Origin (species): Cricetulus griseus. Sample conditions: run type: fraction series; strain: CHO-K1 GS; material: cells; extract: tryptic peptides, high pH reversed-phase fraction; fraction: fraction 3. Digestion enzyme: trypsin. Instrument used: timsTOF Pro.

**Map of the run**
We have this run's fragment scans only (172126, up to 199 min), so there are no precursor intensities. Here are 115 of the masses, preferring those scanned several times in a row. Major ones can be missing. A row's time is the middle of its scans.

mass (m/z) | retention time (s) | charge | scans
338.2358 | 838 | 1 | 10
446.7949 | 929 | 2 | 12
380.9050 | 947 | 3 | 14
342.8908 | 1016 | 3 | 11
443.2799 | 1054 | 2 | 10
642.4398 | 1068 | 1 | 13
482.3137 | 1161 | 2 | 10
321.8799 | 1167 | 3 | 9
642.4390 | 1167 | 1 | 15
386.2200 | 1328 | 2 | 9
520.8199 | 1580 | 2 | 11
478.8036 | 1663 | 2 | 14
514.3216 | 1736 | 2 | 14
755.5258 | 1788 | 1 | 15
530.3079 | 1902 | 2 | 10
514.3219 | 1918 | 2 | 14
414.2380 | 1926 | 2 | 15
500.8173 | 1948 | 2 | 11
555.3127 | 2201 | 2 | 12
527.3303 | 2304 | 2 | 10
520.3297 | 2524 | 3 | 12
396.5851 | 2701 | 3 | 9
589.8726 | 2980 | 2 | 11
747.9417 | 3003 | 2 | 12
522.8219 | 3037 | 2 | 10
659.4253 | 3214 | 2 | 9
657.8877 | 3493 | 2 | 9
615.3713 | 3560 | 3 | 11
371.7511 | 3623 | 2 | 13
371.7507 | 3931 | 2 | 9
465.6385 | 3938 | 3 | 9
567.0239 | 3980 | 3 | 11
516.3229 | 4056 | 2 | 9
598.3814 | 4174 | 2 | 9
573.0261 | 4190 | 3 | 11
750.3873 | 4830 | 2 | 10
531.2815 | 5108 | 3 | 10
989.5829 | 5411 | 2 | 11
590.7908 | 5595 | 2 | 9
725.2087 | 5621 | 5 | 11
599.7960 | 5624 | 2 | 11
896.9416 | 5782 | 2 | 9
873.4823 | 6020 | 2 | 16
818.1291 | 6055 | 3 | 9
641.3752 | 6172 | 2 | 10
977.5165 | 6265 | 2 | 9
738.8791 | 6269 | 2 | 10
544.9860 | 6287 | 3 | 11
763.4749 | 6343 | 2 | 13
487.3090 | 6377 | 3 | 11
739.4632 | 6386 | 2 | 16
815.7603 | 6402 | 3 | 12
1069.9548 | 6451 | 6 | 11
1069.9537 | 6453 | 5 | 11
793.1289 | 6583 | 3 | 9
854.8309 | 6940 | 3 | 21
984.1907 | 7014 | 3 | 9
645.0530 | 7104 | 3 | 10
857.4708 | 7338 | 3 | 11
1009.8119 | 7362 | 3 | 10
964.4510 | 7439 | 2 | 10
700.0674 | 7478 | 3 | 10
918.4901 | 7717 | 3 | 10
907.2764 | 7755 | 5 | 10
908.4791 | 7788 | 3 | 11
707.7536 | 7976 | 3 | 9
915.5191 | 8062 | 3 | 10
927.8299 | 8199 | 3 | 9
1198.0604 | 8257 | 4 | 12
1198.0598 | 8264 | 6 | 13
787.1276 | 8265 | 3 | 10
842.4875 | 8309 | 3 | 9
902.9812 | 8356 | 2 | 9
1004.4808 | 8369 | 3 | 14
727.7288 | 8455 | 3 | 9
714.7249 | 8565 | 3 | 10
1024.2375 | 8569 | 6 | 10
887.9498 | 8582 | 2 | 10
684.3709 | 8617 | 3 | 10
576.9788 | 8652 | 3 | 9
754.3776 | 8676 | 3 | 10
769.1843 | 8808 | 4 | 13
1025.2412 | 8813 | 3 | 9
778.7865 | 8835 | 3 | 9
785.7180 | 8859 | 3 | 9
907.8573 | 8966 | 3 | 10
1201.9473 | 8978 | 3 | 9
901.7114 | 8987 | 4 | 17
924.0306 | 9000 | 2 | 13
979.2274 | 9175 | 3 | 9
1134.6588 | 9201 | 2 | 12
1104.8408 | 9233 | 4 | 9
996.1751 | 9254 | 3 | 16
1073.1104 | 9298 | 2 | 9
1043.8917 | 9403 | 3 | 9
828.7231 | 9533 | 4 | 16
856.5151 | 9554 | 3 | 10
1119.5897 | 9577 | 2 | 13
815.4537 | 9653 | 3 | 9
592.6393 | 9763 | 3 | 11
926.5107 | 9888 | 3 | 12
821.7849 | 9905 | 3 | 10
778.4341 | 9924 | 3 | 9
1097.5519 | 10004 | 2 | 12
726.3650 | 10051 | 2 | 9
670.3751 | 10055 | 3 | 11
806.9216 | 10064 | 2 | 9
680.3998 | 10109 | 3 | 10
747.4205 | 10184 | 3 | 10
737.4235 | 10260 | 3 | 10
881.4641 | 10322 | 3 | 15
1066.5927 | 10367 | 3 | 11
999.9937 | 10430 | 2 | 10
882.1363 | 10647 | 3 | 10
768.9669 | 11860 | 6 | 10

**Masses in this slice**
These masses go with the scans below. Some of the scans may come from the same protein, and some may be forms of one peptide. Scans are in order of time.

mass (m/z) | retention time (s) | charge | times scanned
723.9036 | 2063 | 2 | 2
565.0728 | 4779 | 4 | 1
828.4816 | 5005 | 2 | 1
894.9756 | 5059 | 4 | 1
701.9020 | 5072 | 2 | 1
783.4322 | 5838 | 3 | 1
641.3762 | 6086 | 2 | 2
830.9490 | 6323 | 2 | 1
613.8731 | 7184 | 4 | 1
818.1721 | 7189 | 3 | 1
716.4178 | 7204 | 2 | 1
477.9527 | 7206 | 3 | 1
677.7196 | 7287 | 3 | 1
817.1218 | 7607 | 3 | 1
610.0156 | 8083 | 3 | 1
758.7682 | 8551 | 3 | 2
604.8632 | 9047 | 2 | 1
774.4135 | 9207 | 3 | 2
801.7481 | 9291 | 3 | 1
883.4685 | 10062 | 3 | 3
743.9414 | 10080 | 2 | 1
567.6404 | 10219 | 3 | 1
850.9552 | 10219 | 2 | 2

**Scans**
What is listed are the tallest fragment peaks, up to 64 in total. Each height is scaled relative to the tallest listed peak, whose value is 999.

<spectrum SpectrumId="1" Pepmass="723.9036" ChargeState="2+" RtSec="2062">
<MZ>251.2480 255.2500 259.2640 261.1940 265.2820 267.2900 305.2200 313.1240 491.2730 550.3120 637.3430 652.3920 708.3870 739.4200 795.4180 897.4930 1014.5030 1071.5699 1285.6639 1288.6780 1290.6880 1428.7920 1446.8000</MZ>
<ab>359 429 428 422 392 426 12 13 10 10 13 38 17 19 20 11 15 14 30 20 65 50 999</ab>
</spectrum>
Fragment matches:
  550.31 b3
  637.34 b4
  652.39 y4
  708.39 b5
  739.42 y5
  795.42 b6
  897.49 y7
  1071.57 y9
  1446.80 p
Match: [+304.2071]-ASSSASGGSK[+304.2071]
ID confidence: fairly high, 90%
Protein: ATP-dependent RNA helicase SUPV3L1, mitochondrial (Supv3l1, G3H6T7)

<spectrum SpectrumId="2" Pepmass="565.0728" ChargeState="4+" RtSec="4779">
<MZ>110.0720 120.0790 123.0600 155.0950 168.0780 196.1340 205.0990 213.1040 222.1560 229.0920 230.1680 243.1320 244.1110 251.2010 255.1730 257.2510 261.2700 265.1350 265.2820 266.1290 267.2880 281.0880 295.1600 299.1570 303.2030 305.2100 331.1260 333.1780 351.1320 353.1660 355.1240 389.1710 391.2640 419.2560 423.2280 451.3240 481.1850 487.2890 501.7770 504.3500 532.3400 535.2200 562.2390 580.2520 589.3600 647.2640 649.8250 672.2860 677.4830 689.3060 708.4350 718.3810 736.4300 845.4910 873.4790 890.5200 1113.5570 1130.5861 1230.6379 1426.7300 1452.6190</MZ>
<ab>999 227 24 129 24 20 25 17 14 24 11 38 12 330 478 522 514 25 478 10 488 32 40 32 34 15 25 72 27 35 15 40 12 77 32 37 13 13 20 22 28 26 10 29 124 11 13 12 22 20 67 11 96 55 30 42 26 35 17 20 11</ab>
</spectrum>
Fragment matches:
  110.07 imm H
  120.08 imm F
  391.26 a1
  419.26 b1
  451.32 y1
  504.35 a2
  532.34 b2
  589.36 b3
  649.83 b9-NH3^2
  677.48 y3
  708.44 a4
  736.43 b4
  845.49 a5
  873.48 b5
  1113.56 b7-NH3
  1130.59 b7
Match: [+304.2071]-NIGFHQEQGHQLLK[+304.2071]
ID confidence: high, 99%
Protein: Thiopurine S-methyltransferase (Tpmt, A0A8C2LC84)

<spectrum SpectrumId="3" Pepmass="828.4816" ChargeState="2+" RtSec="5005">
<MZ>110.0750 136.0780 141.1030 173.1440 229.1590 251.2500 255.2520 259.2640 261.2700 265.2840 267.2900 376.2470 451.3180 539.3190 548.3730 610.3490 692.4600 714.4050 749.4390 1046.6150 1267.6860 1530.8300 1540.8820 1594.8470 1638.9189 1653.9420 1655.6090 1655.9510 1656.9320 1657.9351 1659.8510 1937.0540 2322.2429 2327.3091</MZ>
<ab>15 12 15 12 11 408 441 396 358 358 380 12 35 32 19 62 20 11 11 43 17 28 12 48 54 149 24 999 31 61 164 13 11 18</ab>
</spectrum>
Fragment matches:
  136.08 imm Y
  376.25 b1
  451.32 y1
  539.32 b2
  610.35 b3
  692.46 y3
  1046.62 y6
  1655.95 p
Match: [+304.2071]-AYAPEQLQK[+304.2071]
ID confidence: fairly high, 90%
Protein: DNA polymerase (H671_xg20590, A0A061HZJ2)

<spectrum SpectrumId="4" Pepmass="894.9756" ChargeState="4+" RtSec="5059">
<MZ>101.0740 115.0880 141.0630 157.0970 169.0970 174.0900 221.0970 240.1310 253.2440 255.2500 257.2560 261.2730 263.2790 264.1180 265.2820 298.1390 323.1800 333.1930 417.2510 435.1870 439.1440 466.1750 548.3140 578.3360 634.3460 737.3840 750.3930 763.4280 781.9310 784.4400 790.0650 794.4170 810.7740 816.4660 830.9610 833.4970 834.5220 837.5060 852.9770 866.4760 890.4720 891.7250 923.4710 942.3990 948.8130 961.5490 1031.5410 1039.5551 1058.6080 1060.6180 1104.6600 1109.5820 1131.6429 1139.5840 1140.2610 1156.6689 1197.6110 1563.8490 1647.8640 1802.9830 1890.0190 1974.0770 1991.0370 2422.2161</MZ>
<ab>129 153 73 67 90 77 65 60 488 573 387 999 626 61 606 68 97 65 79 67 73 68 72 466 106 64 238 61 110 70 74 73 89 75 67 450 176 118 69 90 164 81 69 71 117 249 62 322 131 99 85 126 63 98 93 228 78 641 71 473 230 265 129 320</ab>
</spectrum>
Fragment matches:
  298.14 internal PAE
  417.25 y7^2
  578.34 y10^2
  634.35 b3
  750.39 y13^2
  816.47 y7-NH3
  830.96 b10^2
  833.50 y7
  866.48 b11^2
  890.47 p-H2O^4
  923.47 y17^2
  961.55 y8
  1039.56 b15^2
  1058.61 y9
  1563.85 b9
  1802.98 b12
  1890.02 b13
  1991.04 b14
  2422.22 b18
Match: [+304.2071]-NQSPAEAEK[+304.2071]PAASTSPSC[+57.0215]PPQPPHLLTR
ID confidence: fairly high, 90%
Protein: Nuclear pore complex protein Nup88 isoform X2 (Nup88, A0A8C2QGG9)

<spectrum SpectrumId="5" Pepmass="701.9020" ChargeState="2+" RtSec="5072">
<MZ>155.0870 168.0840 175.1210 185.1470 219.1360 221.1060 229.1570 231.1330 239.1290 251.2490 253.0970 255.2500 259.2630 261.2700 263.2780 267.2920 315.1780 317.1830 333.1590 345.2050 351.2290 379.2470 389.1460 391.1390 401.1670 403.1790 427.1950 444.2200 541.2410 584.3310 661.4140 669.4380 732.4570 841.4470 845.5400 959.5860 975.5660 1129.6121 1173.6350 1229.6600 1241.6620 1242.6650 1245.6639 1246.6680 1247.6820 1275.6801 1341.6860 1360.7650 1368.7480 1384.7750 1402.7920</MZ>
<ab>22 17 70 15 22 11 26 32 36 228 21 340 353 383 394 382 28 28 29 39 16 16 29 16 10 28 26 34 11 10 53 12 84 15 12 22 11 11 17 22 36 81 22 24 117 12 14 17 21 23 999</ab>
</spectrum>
Fragment matches:
  175.12 y1
  427.20 y4-NH3
  444.22 y4
  541.24 y5-NH3
  661.41 b4
  732.46 b5
  841.45 y8
  845.54 b6
  959.59 b7
  1402.79 p
Match: [+304.2071]-GSLVAINPGDR
ID confidence: fairly high, 90%
Protein: Thiopurine S-methyltransferase (Tpmt, A0A8C2LC84)

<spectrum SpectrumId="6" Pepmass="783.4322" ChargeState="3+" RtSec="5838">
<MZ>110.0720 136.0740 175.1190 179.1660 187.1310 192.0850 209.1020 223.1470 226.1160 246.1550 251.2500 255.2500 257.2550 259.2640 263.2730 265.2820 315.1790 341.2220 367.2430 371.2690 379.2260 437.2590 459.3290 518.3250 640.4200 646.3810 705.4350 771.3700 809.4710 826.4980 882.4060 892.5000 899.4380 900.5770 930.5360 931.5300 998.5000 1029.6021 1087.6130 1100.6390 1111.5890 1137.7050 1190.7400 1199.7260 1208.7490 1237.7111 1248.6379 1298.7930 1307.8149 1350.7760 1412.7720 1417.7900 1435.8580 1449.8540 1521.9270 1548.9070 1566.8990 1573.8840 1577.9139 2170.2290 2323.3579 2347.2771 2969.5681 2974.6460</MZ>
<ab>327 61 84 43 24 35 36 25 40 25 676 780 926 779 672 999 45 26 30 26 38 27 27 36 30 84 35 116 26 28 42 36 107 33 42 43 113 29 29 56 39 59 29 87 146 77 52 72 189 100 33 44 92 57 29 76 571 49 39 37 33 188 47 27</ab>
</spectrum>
Fragment matches:
  110.07 imm H
  175.12 y1
  246.16 y2
  518.33 b2
  646.38 b3
  771.37 y7
  882.41 y8-NH3
  899.44 y8
  930.54 b6
  998.50 y9
  1029.60 b7
  1100.64 b8
  1111.59 y10
  1237.71 b9
  1248.64 y11
  1350.78 b10
  1449.85 b11
  1577.91 b12
Match: [+304.2071]-NVQLNGVAHLVQPNQADAR
ID confidence: high, 99%
Protein: tRNA (guanine(26)-N(2))-dimethyltransferase (H671_3g9520, A0A061IFK6)

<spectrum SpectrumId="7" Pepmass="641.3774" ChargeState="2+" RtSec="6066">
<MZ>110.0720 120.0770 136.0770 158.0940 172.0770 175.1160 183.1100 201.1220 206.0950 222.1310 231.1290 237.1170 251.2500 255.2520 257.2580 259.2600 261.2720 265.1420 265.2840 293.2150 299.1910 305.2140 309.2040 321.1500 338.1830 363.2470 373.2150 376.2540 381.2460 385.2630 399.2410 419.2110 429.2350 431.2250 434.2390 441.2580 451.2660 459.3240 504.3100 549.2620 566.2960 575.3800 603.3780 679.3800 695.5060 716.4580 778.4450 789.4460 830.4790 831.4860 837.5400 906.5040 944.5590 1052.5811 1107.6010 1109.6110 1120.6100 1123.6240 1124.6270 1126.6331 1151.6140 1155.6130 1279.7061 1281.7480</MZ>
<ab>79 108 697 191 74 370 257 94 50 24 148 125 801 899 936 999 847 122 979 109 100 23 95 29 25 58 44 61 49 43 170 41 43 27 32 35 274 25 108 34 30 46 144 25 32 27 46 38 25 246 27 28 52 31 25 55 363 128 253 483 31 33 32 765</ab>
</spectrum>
Fragment matches:
  136.08 imm Y
  158.09 y1-NH3
  175.12 y1
  305.21 intact tag
  321.15 y2-NH3
  338.18 y2
  376.25 b1
  434.24 y3-NH3
  451.27 y3
  504.31 b2
  549.26 y4-NH3
  566.30 y4
  575.38 a3
  603.38 b3
  679.38 y5
  716.46 b4
  778.45 y6
  831.49 b5
  906.50 y7
  944.56 b6
  1281.75 p
Match: [+304.2071]-AQVLDLYR
ID confidence: high, 99%
Protein: Complex 1 LYR protein containing protein (Lyrm4, A0A061I9L9)

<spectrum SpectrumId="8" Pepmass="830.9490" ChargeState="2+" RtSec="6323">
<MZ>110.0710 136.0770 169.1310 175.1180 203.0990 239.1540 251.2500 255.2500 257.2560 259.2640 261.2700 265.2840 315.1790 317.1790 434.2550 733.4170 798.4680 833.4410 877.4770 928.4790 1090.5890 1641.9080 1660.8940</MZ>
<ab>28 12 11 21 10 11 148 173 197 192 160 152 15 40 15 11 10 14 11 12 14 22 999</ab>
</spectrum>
Fragment matches:
  175.12 y1
  434.26 b1
  733.42 b3
  928.48 y8
  1090.59 b6
  1660.89 p
Match: [+304.2071]-EWLTQQPELGR
ID confidence: fairly high, 90%
Protein: ATP-dependent RNA helicase SUPV3L1, mitochondrial (Supv3l1, G3H6T7)

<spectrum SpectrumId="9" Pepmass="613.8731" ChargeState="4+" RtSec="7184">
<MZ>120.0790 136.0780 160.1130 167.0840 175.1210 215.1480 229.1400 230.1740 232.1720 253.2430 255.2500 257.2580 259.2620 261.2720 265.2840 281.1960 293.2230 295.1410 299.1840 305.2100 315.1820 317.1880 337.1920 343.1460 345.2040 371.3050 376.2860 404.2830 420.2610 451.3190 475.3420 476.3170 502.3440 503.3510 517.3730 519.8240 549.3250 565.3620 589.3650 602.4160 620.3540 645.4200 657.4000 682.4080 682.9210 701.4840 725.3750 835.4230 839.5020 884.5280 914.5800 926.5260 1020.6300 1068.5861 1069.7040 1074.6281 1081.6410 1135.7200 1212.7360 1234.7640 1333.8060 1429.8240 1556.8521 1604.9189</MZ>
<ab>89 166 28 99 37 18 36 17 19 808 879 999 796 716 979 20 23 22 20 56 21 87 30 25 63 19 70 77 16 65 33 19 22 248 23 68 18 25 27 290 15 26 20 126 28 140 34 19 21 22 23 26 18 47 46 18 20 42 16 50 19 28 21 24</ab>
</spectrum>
Fragment matches:
  451.32 y1
  519.82 b4^2
  565.36 y2
  682.41 b7^2
  1020.63 b4-H2O
  1234.76 b6
Match: [+304.2071]-SVK[+304.2071]DPVEIQALVNK[+304.2071]
ID confidence: fairly high, 90%
Protein: Complex 1 LYR protein containing protein (Lyrm4, A0A061I9L9)

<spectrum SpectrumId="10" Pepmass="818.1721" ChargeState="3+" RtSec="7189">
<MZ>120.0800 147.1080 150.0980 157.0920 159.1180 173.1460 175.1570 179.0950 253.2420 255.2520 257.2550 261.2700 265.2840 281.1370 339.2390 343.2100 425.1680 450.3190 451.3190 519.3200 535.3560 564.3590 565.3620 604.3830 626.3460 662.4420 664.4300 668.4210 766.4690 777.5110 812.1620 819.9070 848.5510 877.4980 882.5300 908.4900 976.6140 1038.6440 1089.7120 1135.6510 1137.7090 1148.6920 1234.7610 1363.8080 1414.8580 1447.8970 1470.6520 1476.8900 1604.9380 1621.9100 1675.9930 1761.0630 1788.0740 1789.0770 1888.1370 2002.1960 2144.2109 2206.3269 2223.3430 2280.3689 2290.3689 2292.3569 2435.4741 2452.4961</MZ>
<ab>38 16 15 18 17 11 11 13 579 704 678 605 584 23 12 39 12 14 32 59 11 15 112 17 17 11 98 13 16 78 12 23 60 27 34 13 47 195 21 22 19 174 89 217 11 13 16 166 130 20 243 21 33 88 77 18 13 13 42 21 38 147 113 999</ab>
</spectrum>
The same neutral mass as scan 9, at another charge and at about the same time. Recurring here: that scan's b6, y1 and y2.
Fragment matches:
  451.32 y1
  565.36 y2
  664.43 y3
  777.51 y4
  812.16 p-H2O^3
  848.55 y5
  976.61 y6
  1038.64 b4
  1234.76 b6
  1363.81 b7
  1414.86 y10
  1476.89 b8
  1604.94 b9
  1675.99 b10
  1761.06 a11
  1789.08 b11
  1888.14 b12
  2002.20 b13
  2452.50 p
Match: [+304.2071]-SVK[+304.2071]DPVEIQALVNK[+304.2071]
ID confidence: high, 99%
Protein: Complex 1 LYR protein containing protein (Lyrm4, A0A061I9L9)

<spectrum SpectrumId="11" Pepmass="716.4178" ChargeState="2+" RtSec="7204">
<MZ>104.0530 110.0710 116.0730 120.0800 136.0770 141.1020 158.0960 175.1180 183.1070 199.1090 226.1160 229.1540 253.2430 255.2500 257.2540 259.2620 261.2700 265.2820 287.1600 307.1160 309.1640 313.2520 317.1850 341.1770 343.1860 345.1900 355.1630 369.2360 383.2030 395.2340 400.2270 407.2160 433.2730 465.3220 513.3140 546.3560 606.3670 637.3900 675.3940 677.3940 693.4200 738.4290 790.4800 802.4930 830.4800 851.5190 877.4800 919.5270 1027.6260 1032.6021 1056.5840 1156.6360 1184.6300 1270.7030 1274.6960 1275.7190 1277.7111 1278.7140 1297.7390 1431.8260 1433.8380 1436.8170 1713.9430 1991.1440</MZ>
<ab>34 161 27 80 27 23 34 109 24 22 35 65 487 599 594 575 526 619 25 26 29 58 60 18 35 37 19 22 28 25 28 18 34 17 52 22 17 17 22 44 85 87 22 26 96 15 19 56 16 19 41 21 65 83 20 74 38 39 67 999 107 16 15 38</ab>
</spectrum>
Fragment matches:
  104.05 imm M
  175.12 y1
  383.20 y3-NH3
  400.23 y3
  513.31 y4
  606.37 b3
  677.39 b4
  790.48 b5
  919.53 b6
  1032.60 b7
  1431.83 p
Match: [+304.2071]-GLMALELPQR
ID confidence: fairly high, 90%
Protein: Nuclear pore complex protein Nup88 isoform X2 (Nup88, A0A8C2QGG9)

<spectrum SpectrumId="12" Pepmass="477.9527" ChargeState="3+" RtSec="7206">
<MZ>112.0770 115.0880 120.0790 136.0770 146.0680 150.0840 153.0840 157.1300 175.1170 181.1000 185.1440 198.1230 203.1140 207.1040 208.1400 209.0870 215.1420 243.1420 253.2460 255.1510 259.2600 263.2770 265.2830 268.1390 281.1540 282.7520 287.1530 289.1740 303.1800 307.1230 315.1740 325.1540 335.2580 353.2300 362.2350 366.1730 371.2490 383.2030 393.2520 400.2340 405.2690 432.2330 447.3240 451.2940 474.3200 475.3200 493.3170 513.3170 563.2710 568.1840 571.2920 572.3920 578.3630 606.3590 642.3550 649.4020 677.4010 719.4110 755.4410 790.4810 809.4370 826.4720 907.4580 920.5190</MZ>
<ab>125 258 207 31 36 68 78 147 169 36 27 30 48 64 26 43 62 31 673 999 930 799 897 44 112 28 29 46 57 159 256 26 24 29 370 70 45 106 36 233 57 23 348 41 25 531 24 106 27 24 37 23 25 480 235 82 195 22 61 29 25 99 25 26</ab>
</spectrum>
The same neutral mass as scan 11, in a different charge state and at about the same time. Recurring here: that scan's b3, b4, b5, y1, y3 and y4.
Fragment matches:
  175.12 y1
  303.18 y2
  362.24 b1
  383.20 y3-NH3
  400.23 y3
  447.32 a2
  475.32 b2
  513.32 y4
  578.36 a3
  606.36 b3
  642.36 y5
  649.40 a4
  677.40 b4
  755.44 y6
  790.48 b5
  809.44 y7-NH3
  826.47 y7
Match: [+304.2071]-GLMALELPQR
ID confidence: fairly high, 90%
Protein: Nuclear pore complex protein Nup88 isoform X2 (Nup88, A0A8C2QGG9)

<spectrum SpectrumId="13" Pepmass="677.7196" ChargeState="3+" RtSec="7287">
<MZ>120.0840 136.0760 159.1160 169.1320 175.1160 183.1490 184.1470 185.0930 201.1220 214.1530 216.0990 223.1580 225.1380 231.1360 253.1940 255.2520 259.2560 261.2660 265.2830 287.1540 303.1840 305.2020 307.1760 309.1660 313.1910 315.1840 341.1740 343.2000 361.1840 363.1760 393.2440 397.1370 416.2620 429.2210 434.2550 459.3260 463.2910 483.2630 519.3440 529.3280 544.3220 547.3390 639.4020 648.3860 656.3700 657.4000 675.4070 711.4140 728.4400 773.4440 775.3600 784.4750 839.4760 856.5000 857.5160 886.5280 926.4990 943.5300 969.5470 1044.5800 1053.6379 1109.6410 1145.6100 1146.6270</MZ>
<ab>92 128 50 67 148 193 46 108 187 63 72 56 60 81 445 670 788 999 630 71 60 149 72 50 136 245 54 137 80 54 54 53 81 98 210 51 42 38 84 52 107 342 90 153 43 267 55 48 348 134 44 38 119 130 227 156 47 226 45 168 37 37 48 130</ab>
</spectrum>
Fragment matches:
  175.12 y1
  416.26 y4
  434.26 b1
  519.34 a2
  529.33 b2-H2O
  544.32 y5
  547.34 b2
  648.39 a3
  657.40 y6
  711.41 y7-NH3
  728.44 y7
  773.44 b4
  839.48 y8-NH3
  856.50 y8
  886.53 b5
  926.50 y9-NH3
  943.53 y9
  969.55 b6-H2O
  1044.58 y10
  1145.61 y11
Match: [+304.2071]-ELEPITTSQALQIAGR
ID confidence: high, 99%
Protein: ATP-dependent RNA helicase SUPV3L1, mitochondrial (Supv3l1, G3H6T7)

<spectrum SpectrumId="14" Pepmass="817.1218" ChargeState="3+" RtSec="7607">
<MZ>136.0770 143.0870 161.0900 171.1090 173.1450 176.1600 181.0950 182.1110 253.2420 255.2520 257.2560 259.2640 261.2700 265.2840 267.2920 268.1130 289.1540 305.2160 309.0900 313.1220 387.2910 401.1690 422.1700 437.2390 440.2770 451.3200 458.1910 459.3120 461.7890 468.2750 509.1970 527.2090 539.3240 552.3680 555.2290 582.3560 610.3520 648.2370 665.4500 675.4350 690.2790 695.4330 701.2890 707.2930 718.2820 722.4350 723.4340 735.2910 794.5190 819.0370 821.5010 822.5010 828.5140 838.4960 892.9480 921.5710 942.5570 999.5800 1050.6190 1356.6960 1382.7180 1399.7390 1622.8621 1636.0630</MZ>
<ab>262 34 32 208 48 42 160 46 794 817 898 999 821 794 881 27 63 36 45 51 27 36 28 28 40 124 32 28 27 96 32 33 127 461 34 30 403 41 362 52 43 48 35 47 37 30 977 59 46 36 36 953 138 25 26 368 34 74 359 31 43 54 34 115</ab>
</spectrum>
Fragment matches:
  136.08 imm Y
  305.22 intact tag
  401.17 internal PTSD
  451.32 y1
  458.19 internal PTSDG
  468.28 b1
  552.37 y2
  582.36 a3
  610.35 b3
  665.45 y3
  723.43 b4
  822.50 b5
  828.51 y4
  921.57 b6
  942.56 y5
  999.58 y6
  1050.62 b7
  1382.72 y10-NH3
  1399.74 y10
Match: [+304.2071]-YAALVVEPTSDGNYITK[+304.2071]
ID confidence: high, 99%
Protein: DNA polymerase (H671_xg20590, A0A061HZJ2)

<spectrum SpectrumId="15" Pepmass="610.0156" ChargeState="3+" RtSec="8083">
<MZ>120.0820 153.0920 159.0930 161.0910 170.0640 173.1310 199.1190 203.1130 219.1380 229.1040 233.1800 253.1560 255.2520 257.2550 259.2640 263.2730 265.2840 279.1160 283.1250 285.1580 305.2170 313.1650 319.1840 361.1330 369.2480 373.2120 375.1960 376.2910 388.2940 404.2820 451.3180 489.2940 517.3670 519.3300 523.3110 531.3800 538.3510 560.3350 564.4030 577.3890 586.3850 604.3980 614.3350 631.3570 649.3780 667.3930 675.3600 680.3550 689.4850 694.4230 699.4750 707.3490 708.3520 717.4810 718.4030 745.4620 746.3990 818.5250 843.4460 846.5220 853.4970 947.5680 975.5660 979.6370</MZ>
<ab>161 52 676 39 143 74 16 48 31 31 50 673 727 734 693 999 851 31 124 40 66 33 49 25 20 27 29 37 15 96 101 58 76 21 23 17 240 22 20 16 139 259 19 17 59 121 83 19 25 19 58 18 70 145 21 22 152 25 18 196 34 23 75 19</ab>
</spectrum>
Fragment matches:
  159.09 imm W
  376.29 a1
  404.28 b1
  451.32 y1
  517.37 b2
  538.35 y2
  586.39 b3-H2O
  604.40 b3
  649.38 y3-H2O
  667.39 y3
  689.49 a4
  699.48 b4-H2O
  717.48 b4
  818.53 a5
  846.52 b5
  947.57 a6
  975.57 b6
Match: [+304.2071]-VLSLEEWESK[+304.2071]
ID confidence: high, 99%
Protein: Thiopurine S-methyltransferase (Tpmt, A0A8C2LC84)

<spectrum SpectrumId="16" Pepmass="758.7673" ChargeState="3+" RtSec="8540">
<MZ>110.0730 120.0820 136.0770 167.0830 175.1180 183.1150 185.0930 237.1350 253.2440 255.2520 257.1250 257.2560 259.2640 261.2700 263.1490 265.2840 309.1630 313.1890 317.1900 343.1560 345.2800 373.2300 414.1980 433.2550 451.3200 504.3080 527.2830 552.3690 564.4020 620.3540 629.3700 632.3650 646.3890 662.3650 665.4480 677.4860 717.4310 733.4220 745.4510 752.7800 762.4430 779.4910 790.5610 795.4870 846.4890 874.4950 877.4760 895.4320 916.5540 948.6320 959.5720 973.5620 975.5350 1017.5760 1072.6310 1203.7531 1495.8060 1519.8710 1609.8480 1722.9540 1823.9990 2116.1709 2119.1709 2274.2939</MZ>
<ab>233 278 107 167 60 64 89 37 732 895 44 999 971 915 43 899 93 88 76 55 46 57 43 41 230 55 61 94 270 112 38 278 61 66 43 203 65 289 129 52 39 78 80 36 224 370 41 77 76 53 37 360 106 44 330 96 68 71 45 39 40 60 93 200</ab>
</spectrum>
Fragment matches:
  110.07 imm H
  451.32 y1
  552.37 y2
  662.37 b3
  665.45 y3
  752.78 p-H2O^3
  762.44 y11-H2O^2
  779.49 y4
  846.49 b5
  916.55 y5
  959.57 b6
  1072.63 y7
  1495.81 b11
  1609.85 b12
  1722.95 b13
  1824.00 b14
  2274.29 p
Match: [+304.2071]-ELDAIIQDGVHNITK[+304.2071]
ID confidence: fairly high, 90%
Protein: ATP-dependent RNA helicase SUPV3L1, mitochondrial (Supv3l1, G3H6T7)
Apparently also in the isolation window: [+304.2071]-QAQIEVVPSASALIIK[+304.2071] [z=3] - b2 504.31, y2 564.40, b3 632.37, y3 677.49, b4 745.45, b5 874.50, b6 973.56

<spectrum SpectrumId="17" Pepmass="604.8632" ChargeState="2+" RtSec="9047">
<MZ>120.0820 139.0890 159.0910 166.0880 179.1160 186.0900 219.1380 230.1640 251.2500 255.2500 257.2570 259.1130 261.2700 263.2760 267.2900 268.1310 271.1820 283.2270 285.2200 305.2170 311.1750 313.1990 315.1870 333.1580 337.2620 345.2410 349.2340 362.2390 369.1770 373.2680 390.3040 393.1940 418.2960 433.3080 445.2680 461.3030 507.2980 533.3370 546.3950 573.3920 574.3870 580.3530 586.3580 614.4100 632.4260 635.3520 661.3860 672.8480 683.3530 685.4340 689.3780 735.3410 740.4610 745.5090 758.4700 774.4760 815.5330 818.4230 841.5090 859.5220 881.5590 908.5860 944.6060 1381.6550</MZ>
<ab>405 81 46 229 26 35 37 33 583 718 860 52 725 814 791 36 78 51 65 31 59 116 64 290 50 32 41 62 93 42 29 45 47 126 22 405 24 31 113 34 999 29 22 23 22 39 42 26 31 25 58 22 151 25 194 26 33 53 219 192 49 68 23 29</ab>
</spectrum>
Fragment matches:
  120.08 imm F
  166.09 y1
  305.22 intact tag
  362.24 b1
  433.31 a2
  461.30 b2
  546.40 a3
  574.39 b3
  635.35 y6
  740.46 b5-H2O
  758.47 b5
  841.51 b6-H2O
  859.52 b6
Match: [+304.2071]-GVIPSTLAF
ID confidence: high, 98%
Protein: Sigma non-opioid intracellular receptor 1 (Sigmar1, A0A3L7I3A5)

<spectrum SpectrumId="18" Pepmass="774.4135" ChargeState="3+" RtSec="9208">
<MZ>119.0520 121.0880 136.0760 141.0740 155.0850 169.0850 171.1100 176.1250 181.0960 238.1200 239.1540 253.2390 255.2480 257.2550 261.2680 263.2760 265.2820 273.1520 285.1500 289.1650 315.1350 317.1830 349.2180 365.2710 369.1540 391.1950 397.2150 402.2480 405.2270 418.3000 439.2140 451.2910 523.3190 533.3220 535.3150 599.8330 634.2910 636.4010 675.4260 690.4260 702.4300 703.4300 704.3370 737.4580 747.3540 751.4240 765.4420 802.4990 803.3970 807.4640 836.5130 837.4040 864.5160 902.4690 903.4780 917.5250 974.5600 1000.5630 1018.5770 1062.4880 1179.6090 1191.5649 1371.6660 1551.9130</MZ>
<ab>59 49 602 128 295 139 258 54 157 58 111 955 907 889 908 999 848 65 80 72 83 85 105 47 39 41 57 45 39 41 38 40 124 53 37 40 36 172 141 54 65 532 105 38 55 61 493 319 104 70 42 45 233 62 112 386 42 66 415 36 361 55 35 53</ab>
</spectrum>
Fragment matches:
  523.32 b2
  636.40 b3
  704.34 y7
  765.44 b4
  803.40 y8
  836.51 a5
  864.52 b5
  902.47 y9
  1000.56 b7-H2O
  1018.58 b7
  1062.49 y10
Match: [+304.2071]-FALEVPGLQC[+57.0215]VVANDASAR
ID confidence: fairly high, 90%
Protein: tRNA (guanine(26)-N(2))-dimethyltransferase (H671_3g9520, A0A061IFK6)

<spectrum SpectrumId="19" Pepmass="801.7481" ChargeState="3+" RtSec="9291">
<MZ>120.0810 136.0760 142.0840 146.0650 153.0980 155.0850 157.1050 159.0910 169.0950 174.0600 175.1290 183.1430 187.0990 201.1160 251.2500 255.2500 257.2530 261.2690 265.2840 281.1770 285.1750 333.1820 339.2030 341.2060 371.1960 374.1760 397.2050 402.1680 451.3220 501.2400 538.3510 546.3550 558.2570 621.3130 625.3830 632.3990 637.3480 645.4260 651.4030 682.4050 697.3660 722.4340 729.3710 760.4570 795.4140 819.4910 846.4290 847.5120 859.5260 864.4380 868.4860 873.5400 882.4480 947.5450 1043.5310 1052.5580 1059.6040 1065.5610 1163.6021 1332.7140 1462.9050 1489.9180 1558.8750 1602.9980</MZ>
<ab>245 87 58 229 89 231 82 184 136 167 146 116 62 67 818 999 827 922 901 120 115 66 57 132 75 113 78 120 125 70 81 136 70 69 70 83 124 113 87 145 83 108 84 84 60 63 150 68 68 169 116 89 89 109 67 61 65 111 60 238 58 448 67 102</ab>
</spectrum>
Fragment matches:
  146.07 a1
  159.09 imm W
  174.06 b1
  374.18 a3
  402.17 b3
  451.32 y1
  501.24 b4
  538.35 y2
  558.26 b5
  625.38 y3
  682.41 y4
  868.49 y5
  1332.71 y11
Match: [+42.0106]-MDLVGVSTPEPGPAAAWGSSK[+304.2071]
ID confidence: high, 99%
Protein: Serine/threonine-protein kinase RIO3 (Riok3, A0A3L7I1R2)

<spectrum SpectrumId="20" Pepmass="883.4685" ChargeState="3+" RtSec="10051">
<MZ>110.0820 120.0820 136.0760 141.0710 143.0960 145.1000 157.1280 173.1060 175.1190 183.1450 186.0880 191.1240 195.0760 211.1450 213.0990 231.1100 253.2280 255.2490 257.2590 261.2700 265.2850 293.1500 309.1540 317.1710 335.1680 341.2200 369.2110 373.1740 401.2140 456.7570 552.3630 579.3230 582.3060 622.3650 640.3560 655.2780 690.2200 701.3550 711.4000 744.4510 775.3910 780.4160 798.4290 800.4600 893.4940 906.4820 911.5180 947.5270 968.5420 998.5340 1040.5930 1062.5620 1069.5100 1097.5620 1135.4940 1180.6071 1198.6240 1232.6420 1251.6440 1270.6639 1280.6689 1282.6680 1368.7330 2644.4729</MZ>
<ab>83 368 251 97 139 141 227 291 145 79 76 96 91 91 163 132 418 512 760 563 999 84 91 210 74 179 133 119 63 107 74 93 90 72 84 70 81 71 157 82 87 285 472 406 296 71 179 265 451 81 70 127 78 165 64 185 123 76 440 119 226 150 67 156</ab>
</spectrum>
Fragment matches:
  120.08 imm F
  136.08 imm Y
  175.12 y1
  640.36 b3
  711.40 b4
  780.42 b5-H2O
  798.43 b5
  800.46 y8
  893.49 b6-H2O
  911.52 b6
  947.53 y9
  968.54 b7
  1062.56 y10
  1097.56 b8
  1180.61 b9-H2O
  1198.62 b9
  1251.64 b10-H2O
  1280.67 y12
  1368.73 b11
Match: [+304.2071]-AYTASLGETAVAFDFGPLATVSR
ID confidence: high, 99%
Protein: Nuclear pore complex protein Nup88 isoform X2 (Nup88, A0A8C2QGG9)

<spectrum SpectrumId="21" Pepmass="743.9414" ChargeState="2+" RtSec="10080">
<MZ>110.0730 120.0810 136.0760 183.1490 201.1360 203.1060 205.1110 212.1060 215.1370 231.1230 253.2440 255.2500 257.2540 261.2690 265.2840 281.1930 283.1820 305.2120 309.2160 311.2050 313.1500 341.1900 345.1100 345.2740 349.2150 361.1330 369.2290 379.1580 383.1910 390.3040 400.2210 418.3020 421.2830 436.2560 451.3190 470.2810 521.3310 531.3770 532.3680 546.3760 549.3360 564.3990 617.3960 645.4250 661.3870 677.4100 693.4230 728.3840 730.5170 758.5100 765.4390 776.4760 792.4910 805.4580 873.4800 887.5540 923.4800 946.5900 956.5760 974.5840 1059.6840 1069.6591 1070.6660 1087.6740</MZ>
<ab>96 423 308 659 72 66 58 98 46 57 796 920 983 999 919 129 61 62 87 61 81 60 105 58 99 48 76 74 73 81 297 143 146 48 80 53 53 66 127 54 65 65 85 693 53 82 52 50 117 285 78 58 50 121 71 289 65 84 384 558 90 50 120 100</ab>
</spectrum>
Fragment matches:
  383.19 y4-NH3
  390.30 a1
  400.22 y4
  418.30 b1
  531.38 b2
  645.43 b3
  730.52 a4
  758.51 b4
  887.55 b5
  946.59 a6
  956.58 b6-H2O
  974.58 b6
  1069.66 b7-H2O
  1087.67 b7
Match: [+304.2071]-LLNLESLPLGN
ID confidence: high, 99%
Protein: ATP-dependent RNA helicase SUPV3L1, mitochondrial (Supv3l1, G3H6T7)

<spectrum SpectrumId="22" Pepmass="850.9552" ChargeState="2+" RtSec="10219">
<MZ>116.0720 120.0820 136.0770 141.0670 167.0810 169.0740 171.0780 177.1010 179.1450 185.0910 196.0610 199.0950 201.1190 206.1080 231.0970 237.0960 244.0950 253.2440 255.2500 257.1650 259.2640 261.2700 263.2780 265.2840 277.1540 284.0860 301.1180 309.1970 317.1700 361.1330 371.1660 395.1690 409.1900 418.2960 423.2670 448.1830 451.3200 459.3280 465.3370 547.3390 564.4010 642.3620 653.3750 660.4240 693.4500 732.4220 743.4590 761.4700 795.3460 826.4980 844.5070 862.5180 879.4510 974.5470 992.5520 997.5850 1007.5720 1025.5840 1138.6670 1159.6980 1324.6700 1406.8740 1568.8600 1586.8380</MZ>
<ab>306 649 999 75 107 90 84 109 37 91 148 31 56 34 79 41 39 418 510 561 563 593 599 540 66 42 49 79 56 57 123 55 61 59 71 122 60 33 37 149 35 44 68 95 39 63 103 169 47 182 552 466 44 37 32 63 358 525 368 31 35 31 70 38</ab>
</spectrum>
Fragment matches:
  116.07 y1
  120.08 imm F
  136.08 imm Y
  231.10 y2
  277.15 internal YL
  418.30 b1
  448.18 internal FGQD
  547.34 b2
  660.42 b3
  743.46 b4-H2O
  761.47 b4
  844.51 b5-H2O
  862.52 b5
  997.59 a6
  1007.57 b6-H2O
  1025.58 b6
  1138.67 b7
Match: [+304.2071]-LELTTYLFGQDP
ID confidence: high, 99%
Protein: Sigma non-opioid intracellular receptor 1 (Sigmar1, A0A3L7I3A5)

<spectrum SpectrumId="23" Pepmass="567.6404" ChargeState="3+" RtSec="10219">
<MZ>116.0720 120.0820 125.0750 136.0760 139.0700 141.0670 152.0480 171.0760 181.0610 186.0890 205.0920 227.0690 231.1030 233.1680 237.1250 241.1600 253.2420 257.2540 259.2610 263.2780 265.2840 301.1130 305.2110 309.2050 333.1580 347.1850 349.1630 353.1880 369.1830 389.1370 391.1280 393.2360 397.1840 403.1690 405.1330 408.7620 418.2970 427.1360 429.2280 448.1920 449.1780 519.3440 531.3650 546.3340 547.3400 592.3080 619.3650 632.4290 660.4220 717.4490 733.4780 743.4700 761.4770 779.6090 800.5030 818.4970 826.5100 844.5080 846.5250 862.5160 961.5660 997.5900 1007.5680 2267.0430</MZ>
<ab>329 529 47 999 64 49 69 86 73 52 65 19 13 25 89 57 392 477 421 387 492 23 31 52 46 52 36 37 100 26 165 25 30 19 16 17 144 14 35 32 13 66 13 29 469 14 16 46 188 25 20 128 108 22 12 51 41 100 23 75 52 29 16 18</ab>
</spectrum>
Same neutral mass as scan 22, at another charge and at about the same time. Shared peaks include scan 22's b1, b2, b3, b4, b5 and y1.
Fragment matches:
  116.07 y1
  120.08 imm F
  136.08 imm Y
  301.11 internal GQD
  305.21 intact tag
  418.30 b1
  519.34 a2
  547.34 b2
  632.43 a3
  660.42 b3
  733.48 a4
  743.47 b4-H2O
  761.48 b4
  844.51 b5-H2O
  862.52 b5
  1007.57 b6-H2O
Match: [+304.2071]-LELTTYLFGQDP
ID confidence: high, 99%
Protein: Sigma non-opioid intracellular receptor 1 (Sigmar1, A0A3L7I3A5)

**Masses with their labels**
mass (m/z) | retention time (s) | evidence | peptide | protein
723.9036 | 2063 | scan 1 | [+304.2071]-ASSSASGGSK[+304.2071] | Supv3l1
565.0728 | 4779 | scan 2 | [+304.2071]-NIGFHQEQGHQLLK[+304.2071] | Tpmt
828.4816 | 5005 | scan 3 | [+304.2071]-AYAPEQLQK[+304.2071] | DNA polymerase (A0A061HZJ2)
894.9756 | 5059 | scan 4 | [+304.2071]-NQSPAEAEK[+304.2071]PAASTSPSC[+57.0215]PPQPPHLLTR | Nup88
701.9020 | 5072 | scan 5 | [+304.2071]-GSLVAINPGDR | Tpmt
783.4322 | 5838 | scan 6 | [+304.2071]-NVQLNGVAHLVQPNQADAR | tRNA (guanine(26)-N(2))-dimethyltransferase (A0A061IFK6)
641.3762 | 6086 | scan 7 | [+304.2071]-AQVLDLYR | Lyrm4
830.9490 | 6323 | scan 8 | [+304.2071]-EWLTQQPELGR | Supv3l1
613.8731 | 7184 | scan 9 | [+304.2071]-SVK[+304.2071]DPVEIQALVNK[+304.2071] | Lyrm4
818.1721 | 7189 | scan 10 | [+304.2071]-SVK[+304.2071]DPVEIQALVNK[+304.2071] | Lyrm4
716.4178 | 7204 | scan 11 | [+304.2071]-GLMALELPQR | Nup88
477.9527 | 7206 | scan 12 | [+304.2071]-GLMALELPQR | Nup88
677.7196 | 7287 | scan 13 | [+304.2071]-ELEPITTSQALQIAGR | Supv3l1
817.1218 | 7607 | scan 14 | [+304.2071]-YAALVVEPTSDGNYITK[+304.2071] | DNA polymerase (A0A061HZJ2)
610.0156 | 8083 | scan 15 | [+304.2071]-VLSLEEWESK[+304.2071] | Tpmt
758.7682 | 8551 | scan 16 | [+304.2071]-ELDAIIQDGVHNITK[+304.2071] | Supv3l1
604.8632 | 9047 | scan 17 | [+304.2071]-GVIPSTLAF | Sigmar1
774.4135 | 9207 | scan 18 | [+304.2071]-FALEVPGLQC[+57.0215]VVANDASAR | tRNA (guanine(26)-N(2))-dimethyltransferase (A0A061IFK6)
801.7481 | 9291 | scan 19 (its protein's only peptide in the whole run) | [+42.0106]-MDLVGVSTPEPGPAAAWGSSK[+304.2071] | Riok3 (rests on one peptide)
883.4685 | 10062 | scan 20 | [+304.2071]-AYTASLGETAVAFDFGPLATVSR | Nup88
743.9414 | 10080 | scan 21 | [+304.2071]-LLNLESLPLGN | Supv3l1
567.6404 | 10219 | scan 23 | [+304.2071]-LELTTYLFGQDP | Sigmar1
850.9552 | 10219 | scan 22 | [+304.2071]-LELTTYLFGQDP | Sigmar1

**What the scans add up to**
- Scans 1, 8, 13, 16 and 21: 5 peptides of ATP-dependent RNA helicase SUPV3L1, mitochondrial (Supv3l1, G3H6T7). These scans cover residues 48-57, 455-470, 661-675, 685-695 and 754-764 of its 779 residues.
- Scans 2, 5 and 15: 3 peptides of Thiopurine S-methyltransferase (Tpmt, A0A8C2LC84). These scans cover residues 22-31, 36-49 and 152-162 of its 244 residues.
- Scans 3 and 14: 2 peptides of DNA polymerase (H671_xg20590, A0A061HZJ2). These scans cover residues 1108-1124 and 1245-1253 of its 1514 residues.
- Scans 4, 11, 12 and 20: 3 peptides of Nuclear pore complex protein Nup88 isoform X2 (Nup88, A0A8C2QGG9). These scans cover residues 33-60, 137-146 and 236-258 of its 748 residues.
- Scans 6 and 18: 2 peptides of tRNA (guanine(26)-N(2))-dimethyltransferase (H671_3g9520, A0A061IFK6). These scans cover residues 133-151 and 159-177 of its 746 residues.
- Scans 7, 9 and 10: 2 peptides of Complex 1 LYR protein containing protein (Lyrm4, A0A061I9L9). These scans cover residues 7-14 and 45-58 of its 91 residues.
- Scans 17, 22 and 23: 2 peptides of Sigma non-opioid intracellular receptor 1 (Sigmar1, A0A3L7I3A5). These scans cover residues 176-184 and 212-223 of its 223 residues.